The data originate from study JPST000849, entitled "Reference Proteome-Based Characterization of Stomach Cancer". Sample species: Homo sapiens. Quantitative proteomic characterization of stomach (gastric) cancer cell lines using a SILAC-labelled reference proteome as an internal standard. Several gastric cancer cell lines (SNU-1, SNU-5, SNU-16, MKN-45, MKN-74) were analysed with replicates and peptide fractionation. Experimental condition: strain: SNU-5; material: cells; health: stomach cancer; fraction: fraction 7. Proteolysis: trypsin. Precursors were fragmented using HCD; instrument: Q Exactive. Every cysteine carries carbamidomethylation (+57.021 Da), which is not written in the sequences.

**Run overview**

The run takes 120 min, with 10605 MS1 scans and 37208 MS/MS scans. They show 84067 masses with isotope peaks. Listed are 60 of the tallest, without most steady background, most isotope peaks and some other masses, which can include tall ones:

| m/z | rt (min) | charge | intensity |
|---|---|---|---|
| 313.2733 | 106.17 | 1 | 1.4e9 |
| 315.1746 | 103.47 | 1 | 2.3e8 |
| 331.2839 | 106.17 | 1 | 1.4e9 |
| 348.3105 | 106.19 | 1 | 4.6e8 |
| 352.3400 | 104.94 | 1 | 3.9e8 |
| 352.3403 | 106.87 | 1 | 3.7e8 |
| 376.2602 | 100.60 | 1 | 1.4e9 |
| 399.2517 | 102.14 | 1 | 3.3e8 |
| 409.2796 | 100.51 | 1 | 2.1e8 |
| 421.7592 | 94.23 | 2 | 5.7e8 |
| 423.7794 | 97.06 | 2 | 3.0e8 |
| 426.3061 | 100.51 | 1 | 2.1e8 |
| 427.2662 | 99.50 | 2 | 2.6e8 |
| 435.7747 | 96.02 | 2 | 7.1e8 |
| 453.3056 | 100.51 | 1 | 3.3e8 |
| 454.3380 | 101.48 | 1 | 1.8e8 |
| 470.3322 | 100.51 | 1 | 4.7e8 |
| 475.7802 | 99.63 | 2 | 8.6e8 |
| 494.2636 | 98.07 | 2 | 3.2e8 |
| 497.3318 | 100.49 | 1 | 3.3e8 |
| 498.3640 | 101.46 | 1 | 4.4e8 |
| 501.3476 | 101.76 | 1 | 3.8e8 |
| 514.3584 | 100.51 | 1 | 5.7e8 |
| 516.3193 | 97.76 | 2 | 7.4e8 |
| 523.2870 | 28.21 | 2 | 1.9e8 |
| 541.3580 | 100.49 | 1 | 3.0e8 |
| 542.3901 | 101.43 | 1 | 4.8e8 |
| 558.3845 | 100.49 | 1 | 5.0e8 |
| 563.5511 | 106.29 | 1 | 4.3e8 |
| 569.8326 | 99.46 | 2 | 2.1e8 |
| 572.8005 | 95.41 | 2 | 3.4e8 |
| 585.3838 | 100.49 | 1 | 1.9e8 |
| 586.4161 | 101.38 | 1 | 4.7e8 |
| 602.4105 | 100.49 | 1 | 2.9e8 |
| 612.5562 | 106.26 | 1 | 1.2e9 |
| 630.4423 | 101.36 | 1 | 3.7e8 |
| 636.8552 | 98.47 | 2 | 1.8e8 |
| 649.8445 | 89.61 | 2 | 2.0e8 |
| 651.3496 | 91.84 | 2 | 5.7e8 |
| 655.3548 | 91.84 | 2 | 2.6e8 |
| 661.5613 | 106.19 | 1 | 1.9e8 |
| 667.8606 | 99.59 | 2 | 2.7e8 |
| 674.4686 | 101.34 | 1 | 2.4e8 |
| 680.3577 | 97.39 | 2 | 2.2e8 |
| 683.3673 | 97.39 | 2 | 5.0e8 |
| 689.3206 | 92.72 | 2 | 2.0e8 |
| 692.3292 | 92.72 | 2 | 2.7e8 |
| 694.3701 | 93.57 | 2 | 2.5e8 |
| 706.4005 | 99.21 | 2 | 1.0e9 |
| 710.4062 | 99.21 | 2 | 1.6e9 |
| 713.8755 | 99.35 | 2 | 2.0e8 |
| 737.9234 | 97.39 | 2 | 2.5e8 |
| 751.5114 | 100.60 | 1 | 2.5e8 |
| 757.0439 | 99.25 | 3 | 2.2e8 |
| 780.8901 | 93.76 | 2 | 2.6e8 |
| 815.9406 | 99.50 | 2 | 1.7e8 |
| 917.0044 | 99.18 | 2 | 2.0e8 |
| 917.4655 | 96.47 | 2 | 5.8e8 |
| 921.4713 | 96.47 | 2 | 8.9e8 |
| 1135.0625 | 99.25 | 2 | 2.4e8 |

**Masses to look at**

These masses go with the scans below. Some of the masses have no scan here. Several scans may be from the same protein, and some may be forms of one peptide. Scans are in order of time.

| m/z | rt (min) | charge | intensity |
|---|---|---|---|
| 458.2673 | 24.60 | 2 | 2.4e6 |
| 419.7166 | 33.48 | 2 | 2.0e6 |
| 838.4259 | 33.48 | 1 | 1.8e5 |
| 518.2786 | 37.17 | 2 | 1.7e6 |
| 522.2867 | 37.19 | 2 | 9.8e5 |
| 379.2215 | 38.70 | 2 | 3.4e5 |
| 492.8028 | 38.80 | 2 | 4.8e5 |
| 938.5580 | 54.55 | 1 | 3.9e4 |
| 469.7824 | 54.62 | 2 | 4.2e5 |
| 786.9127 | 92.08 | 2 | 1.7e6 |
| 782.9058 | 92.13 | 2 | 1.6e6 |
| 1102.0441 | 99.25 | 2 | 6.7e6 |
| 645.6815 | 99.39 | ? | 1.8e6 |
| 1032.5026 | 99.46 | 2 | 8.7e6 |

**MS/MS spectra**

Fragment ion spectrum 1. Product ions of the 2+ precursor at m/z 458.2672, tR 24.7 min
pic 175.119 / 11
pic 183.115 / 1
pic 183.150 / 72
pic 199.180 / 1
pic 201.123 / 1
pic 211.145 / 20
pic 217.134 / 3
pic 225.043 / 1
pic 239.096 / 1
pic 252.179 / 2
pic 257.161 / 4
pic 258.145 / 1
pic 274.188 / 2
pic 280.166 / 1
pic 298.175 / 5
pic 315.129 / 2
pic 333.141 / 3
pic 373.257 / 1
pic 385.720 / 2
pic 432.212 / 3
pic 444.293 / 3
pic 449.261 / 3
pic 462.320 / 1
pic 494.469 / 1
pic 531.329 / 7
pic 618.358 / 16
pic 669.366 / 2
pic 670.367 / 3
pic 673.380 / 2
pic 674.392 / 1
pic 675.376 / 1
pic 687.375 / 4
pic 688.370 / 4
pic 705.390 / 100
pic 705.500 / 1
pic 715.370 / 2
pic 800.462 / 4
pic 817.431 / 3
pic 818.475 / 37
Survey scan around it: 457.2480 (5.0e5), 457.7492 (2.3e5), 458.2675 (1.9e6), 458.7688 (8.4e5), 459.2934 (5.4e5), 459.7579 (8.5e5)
Potential peptides:
1. PLSSSAVVR [99%]
Protein: Protein LRATD2 (LRATD2, Q96KN1)
Identified fragments: y7 705.39, a2 183.15, y8 818.48, b2 211.15, y6 618.36, y1 175.12, y5 531.33, b3 298.18, y7-NH3 688.37, y7-H2O 687.38, y8-H2O 800.46, y2-NH3 257.16, y4 444.29, precursor-H2O^2 449.26, internal-SSSA 333.14, y2 274.19, internal-LS 201.12, b3-H2O 280.17, y3 373.26, internal-SAV 258.15, internal-LS-H2O 183.12

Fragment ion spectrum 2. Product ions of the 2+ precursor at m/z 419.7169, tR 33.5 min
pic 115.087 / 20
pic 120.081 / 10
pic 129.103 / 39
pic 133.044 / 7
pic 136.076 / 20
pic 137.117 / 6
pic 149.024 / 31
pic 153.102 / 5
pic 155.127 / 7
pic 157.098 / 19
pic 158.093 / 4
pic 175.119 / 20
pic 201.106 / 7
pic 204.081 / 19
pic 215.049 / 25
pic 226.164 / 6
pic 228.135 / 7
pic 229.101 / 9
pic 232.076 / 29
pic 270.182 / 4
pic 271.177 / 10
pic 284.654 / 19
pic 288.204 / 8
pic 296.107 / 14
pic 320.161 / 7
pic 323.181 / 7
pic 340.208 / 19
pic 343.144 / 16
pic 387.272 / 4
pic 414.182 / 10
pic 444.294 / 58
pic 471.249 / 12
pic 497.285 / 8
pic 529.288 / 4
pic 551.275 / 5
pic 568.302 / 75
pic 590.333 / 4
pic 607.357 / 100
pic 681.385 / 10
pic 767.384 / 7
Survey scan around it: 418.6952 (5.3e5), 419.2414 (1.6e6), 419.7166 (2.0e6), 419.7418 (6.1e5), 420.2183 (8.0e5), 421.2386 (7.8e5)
Potential peptides:
1. ACYGVLR [99%]
Protein: Small ribosomal subunit protein uS3 (RPS3, P23396)
Identified fragments: y5 607.36, y4 444.29, internal-GV-CO 129.10, b2 232.08, Imm-Y 136.08, y1 175.12, a2 204.08, internal-GV 157.10, y2-NH3 271.18, y2 288.20, y6 767.38, Imm-C(cam) 133.04, internal-YGV 320.16, y5-NH3 590.33, internal-GVL 270.18, y3 387.27, y1-NH3 158.09

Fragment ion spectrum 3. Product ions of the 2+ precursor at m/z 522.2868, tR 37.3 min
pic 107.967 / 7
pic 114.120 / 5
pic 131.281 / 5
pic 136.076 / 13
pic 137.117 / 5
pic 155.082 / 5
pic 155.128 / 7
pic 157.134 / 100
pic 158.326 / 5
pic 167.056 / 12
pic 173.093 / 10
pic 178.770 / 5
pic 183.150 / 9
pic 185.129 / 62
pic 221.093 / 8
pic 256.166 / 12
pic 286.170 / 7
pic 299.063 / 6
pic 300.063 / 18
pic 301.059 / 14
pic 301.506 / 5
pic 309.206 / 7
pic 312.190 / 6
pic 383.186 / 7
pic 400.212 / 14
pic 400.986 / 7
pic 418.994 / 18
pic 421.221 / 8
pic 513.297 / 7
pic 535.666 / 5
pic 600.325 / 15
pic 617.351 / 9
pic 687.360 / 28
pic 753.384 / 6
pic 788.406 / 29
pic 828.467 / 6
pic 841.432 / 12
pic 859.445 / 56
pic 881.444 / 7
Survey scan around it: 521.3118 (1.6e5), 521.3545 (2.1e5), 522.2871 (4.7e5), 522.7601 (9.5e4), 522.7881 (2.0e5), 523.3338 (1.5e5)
Potential peptides:
1. ALATSSINMK(+8) [99%]
Protein: EH domain-binding protein 1 (EHBP1, Q8NDI1)
Identified fragments: a2 157.13, b2 185.13, y8 859.45, y7 788.41, y6 687.36, y5 600.33, y3 400.21, b3 256.17, y8-H2O 841.43, internal-AT 173.09, y8-H2O^2 421.22, y3-NH3 383.19, y1 155.13, y4 513.30, y2 286.17, internal-AT-H2O 155.08, y1-H2O 137.12

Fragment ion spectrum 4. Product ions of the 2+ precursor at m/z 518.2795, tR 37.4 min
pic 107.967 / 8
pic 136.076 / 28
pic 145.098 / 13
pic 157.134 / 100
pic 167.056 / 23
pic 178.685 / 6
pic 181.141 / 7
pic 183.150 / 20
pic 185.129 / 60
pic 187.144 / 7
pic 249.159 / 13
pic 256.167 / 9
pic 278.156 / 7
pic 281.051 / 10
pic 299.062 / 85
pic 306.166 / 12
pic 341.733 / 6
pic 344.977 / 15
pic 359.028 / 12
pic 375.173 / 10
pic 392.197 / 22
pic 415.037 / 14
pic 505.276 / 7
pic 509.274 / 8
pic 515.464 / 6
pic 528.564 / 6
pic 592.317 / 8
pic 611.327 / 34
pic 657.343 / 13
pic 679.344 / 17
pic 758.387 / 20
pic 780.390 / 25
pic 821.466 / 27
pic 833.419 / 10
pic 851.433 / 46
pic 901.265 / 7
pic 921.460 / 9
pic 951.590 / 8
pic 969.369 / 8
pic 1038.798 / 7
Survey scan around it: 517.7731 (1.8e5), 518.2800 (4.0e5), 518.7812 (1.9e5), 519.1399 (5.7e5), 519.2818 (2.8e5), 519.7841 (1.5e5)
Relative to scan 3, this peptide measures about 8.01 Da lighter. Recurring here: that scan's b2 and b3. Moved by the same mass: that scan's y2 to 278.16, y3 to 392.20, y4 to 505.28, y5 to 592.32, y6 to 679.34.
Potential peptides:
1. ALATSSINMK [99%]
Protein: EH domain-binding protein 1 (EHBP1, Q8NDI1)
Identified fragments: a2 157.13, b2 185.13, y8 851.43, y7 780.39, y3 392.20, y6 679.34, y3-NH3 375.17, y8-H2O 833.42, b3 256.17, y5 592.32, precursor-H2O^2 509.27, y2 278.16, y4 505.28

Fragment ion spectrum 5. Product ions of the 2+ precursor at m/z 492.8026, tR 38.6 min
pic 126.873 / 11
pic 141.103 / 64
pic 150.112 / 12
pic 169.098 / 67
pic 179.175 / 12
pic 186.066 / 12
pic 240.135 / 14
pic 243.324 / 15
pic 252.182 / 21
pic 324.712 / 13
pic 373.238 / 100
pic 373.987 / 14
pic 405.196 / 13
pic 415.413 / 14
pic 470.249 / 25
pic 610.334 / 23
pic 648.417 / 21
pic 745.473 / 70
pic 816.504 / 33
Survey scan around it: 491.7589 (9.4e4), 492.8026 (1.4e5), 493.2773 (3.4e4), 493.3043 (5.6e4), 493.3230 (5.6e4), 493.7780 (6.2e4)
Potential peptides:
1. APAPPVLSPK(+8) [80%]
2. anything else [20%]
Protein: EH domain-binding protein 1 (EHBP1, Q8NDI1), if the peptide is right
Identified fragments: y7^2 373.24, y7 745.47, b2 169.10, a2 141.10, y8 816.50, y6 648.42, y2 252.18, b3 240.14, y6^2 324.71

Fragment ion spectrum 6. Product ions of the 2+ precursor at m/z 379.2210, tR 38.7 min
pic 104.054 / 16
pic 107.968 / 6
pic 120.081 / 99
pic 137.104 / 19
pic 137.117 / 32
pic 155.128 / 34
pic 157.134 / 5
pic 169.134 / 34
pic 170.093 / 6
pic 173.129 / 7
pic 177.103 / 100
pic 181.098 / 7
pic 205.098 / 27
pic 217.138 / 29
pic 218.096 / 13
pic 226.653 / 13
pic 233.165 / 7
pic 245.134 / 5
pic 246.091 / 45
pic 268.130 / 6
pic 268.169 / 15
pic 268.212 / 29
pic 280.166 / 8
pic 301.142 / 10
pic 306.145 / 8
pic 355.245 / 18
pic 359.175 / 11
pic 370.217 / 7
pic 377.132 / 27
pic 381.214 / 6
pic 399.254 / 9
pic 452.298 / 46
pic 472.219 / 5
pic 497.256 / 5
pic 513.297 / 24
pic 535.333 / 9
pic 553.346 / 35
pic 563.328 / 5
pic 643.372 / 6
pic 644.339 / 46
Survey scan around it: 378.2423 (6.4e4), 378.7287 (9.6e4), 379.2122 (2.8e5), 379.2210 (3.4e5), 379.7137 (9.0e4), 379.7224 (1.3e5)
Potential peptides:
1. GFTPSLK(+8) [99%]
Protein: Long-chain-fatty-acid--CoA ligase 5 (ACSL5, Q9ULC5)
Identified fragments: a2 177.10, Imm-F 120.08, y4 452.30, y5 553.35, y1 155.13, y1-H2O 137.12, y2 268.21, b2 205.10, y3 355.25, y5-H2O^2 268.17, y4^2 226.65, y5-H2O 535.33, b3 306.15, precursor-H2O^2 370.22, b5-H2O 472.22

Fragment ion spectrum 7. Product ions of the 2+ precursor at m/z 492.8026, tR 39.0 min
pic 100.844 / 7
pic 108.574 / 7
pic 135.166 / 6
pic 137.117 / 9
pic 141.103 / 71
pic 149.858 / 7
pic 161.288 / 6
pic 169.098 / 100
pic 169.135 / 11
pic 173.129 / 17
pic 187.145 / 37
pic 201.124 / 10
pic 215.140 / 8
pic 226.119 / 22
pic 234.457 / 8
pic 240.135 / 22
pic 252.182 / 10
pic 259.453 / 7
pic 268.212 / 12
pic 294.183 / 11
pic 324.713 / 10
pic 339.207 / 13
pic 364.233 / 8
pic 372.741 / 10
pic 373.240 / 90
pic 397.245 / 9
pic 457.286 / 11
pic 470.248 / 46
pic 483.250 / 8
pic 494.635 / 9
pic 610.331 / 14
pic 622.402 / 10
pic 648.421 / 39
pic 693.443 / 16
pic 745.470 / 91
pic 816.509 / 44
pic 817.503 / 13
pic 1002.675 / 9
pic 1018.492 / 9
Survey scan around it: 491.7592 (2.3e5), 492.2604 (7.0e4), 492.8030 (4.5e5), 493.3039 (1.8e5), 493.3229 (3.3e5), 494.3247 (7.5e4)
Potential peptides:
1. APAPPVLSPK(+8) [99%]
Protein: EH domain-binding protein 1 (EHBP1, Q8NDI1)
Identified fragments: b2 169.10, y7 745.47, y7^2 373.24, a2 141.10, y8 816.51, y6 648.42, b3 240.14, internal-LS-CO 173.13, internal-PPV 294.18, y9^2 457.29, y6^2 324.71, y2 252.18, internal-LS 201.12, y1-H2O 137.12, internal-PVLS 397.25, y7-H2O^2 364.23

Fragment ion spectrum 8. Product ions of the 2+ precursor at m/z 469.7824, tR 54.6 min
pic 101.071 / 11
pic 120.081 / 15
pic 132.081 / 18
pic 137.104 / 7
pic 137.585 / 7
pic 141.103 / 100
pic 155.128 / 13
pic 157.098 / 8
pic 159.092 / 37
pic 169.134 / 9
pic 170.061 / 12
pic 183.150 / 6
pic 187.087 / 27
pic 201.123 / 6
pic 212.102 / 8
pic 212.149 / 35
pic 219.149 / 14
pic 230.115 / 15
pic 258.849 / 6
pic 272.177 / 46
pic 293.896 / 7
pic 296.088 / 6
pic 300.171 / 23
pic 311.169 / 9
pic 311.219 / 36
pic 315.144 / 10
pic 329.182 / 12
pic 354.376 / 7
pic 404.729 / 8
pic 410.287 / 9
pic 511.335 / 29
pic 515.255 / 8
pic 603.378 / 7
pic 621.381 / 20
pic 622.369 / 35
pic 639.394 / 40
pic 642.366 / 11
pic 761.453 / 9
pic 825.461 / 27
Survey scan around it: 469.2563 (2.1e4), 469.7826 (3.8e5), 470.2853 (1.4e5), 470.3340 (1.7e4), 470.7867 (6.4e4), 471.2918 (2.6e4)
Potential peptides:
1. LWQTVVGK(+8) [99%]
Protein: Serine-threonine kinase receptor-associated protein (STRAP, Q9Y3F4)
Identified fragments: a2 272.18, y6 639.39, Imm-W 159.09, y3 311.22, y6-NH3 622.37, y2 212.15, y5 511.34, y7 825.46, b2 300.17, y6-H2O 621.38, internal-QT 230.12, y1 155.13, internal-QTV 329.18, Imm-Q 101.07, internal-WQ 315.14, y4 410.29, internal-VG 157.10, internal-QT-H2O 212.10, y7-NH3^2 404.73, internal-TV 201.12

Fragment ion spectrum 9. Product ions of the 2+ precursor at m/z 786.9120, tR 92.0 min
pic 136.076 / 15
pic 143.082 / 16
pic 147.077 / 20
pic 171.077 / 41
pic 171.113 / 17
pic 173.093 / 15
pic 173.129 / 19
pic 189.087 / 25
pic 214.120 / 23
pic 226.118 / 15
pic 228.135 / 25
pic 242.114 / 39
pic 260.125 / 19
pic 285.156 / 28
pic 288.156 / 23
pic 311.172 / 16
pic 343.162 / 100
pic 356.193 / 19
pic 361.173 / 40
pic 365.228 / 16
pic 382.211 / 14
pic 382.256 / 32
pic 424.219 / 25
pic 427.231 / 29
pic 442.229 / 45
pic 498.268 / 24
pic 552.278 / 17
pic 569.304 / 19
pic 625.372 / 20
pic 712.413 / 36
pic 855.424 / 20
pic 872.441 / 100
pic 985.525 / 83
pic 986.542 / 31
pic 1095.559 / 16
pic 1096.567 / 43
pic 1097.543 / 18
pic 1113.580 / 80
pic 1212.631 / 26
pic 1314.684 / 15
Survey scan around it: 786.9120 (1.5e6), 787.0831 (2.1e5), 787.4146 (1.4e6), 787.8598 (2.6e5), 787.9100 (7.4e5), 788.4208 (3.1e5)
Potential peptides:
1. STATVQICSGSVNLK(+8) [99%]
Protein: Protein odr-4 homolog (ODR4, Q5SWX8)
Identified fragments: y8 872.44, b4-H2O 343.16, y9 985.53, y10 1113.58, b5-H2O 442.23, y10-NH3 1096.57, b2-H2O 171.08, b4 361.17, b3-H2O 242.11, y7 712.41, y3 382.26, internal-VQ 228.14, b2 189.09, internal-VN 214.12, y6 625.37, y8-NH3 855.42, b3 260.13, y3-NH3 365.23, y10-H2O 1095.56, internal-TA 173.09

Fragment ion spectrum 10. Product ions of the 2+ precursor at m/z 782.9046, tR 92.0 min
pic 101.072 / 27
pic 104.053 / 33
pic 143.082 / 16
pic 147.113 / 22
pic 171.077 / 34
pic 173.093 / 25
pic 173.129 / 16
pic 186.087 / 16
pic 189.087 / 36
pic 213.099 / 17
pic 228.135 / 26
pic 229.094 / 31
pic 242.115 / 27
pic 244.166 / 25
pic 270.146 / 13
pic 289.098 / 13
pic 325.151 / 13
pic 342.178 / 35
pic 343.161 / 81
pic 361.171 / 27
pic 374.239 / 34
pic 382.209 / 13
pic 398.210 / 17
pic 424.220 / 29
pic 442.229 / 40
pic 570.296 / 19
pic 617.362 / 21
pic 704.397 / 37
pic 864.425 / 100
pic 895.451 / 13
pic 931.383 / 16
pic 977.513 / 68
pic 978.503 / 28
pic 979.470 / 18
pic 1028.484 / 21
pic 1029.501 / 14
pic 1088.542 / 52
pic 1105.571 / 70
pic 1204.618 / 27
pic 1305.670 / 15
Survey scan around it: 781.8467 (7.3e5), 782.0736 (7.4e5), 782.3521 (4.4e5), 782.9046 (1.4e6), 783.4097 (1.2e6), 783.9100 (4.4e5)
Against scan 9, this peptide measures about 8.01 Da lighter. The peaks in common include scan 9's b2 and b4. Shifted by that mass: scan 9's y3 to 374.24, y6 to 617.36, y7 to 704.40, y8 to 864.43, y9 to 977.51.
Potential peptides:
1. STATVQICSGSVNLK [99%]
Protein: Protein odr-4 homolog (ODR4, Q5SWX8)
Identified fragments: y8 864.43, b4-H2O 343.16, y10 1105.57, y9 977.51, y10-NH3 1088.54, b5-H2O 442.23, y7 704.40, b2 189.09, b2-H2O 171.08, y3 374.24, y11 1204.62, b4 361.17, Imm-Q 101.07, b3-H2O 242.12, internal-VQ 228.14, internal-TA 173.09, y1 147.11, y6 617.36, b6-H2O 570.30, y12 1305.67

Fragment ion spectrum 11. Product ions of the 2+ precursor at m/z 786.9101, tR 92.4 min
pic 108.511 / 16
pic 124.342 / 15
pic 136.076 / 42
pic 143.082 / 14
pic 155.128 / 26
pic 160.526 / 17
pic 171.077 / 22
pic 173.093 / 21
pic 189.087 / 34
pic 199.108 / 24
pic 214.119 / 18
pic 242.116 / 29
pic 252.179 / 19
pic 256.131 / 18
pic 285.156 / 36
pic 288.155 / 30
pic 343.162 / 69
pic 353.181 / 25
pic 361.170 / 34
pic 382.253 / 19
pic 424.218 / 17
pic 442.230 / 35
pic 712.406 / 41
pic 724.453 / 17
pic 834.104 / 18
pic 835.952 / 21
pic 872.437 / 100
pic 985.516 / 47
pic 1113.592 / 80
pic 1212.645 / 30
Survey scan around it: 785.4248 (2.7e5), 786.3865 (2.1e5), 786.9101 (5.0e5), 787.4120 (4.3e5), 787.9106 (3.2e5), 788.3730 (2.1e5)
The same precursor as scan 9 and at about the same time. The peaks in common include that scan's b2, b4, y3, y7, y8 and y9.
Potential peptides:
1. STATVQICSGSVNLK(+8) [99%]
Protein: Protein odr-4 homolog (ODR4, Q5SWX8)
Identified fragments: y8 872.44, b4-H2O 343.16, y9 985.52, y7 712.41, b5-H2O 442.23, b4 361.17, b2 189.09, y11 1212.65, b3-H2O 242.12, y1 155.13, b2-H2O 171.08, internal-TA 173.09, y3 382.25, internal-VN 214.12

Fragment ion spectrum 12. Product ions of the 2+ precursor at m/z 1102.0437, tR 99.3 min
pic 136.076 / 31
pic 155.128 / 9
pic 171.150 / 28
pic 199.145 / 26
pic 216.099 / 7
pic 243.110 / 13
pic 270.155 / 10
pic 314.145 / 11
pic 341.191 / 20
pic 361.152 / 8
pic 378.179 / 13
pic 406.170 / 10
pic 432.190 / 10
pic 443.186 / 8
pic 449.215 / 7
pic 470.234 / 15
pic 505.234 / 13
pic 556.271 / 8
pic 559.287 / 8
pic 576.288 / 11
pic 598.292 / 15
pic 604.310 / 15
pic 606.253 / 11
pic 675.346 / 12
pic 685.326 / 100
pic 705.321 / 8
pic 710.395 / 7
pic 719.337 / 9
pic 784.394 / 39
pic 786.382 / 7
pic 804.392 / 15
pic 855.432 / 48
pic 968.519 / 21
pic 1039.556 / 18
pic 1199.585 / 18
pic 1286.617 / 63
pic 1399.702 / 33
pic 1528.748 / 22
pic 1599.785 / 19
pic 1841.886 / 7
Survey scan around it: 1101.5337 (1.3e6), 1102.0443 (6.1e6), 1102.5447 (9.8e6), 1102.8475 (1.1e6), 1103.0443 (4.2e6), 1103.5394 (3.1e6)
Potential peptides:
1. VVYGGGAAEISCALAVSQEADK(+8) [99%]
Protein: T-complex protein 1 subunit epsilon (CCT5, P48643)
Identified fragments: y6 685.33, y12 1286.62, y8 855.43, y7 784.39, y13 1399.70, Imm-Y 136.08, a2 171.15, b2 199.15, y14 1528.75, y9 968.52, y3 341.19, y15 1599.79, y11 1199.59, y10 1039.56, y4 470.23, y5 598.29, b9 804.39, b7 604.31, internal-GGGA 243.11, b8 675.35, y2 270.16, internal-ISCA 432.19, y1 155.13, internal-ISC 361.15, b9-H2O 786.38, internal-SQ 216.10, y19 1841.89

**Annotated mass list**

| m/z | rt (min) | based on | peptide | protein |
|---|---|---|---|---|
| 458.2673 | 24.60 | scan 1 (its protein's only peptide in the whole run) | PLSSSAVVR | LRATD2 (rests on one peptide) |
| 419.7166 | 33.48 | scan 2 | ACYGVLR | RPS3 |
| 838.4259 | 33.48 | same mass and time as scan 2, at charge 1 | ACYGVLR | RPS3 |
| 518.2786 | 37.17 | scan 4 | ALATSSINMK | EHBP1 |
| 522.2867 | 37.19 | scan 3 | ALATSSINMK(+8) | EHBP1 |
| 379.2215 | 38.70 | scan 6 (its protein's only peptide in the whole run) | GFTPSLK(+8) | ACSL5 (rests on one peptide) |
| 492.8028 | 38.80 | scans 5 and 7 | APAPPVLSPK(+8) | EHBP1 |
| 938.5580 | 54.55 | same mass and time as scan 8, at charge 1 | LWQTVVGK(+8) | STRAP |
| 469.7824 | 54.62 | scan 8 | LWQTVVGK(+8) | STRAP |
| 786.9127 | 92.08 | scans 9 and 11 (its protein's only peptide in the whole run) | STATVQICSGSVNLK(+8) | ODR4 (rests on one peptide) |
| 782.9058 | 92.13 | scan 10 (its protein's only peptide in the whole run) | STATVQICSGSVNLK | ODR4 (rests on one peptide) |
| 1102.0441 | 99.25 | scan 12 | VVYGGGAAEISCALAVSQEADK(+8) | CCT5 |
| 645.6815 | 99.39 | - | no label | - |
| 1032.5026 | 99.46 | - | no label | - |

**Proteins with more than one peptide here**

- Scans 3, 4 and 7: 2 peptides of EH domain-binding protein 1 (EHBP1, Q8NDI1). These scans cover residues 113-122 and 401-410 of its 1231 residues. Scan 5 may belong here too.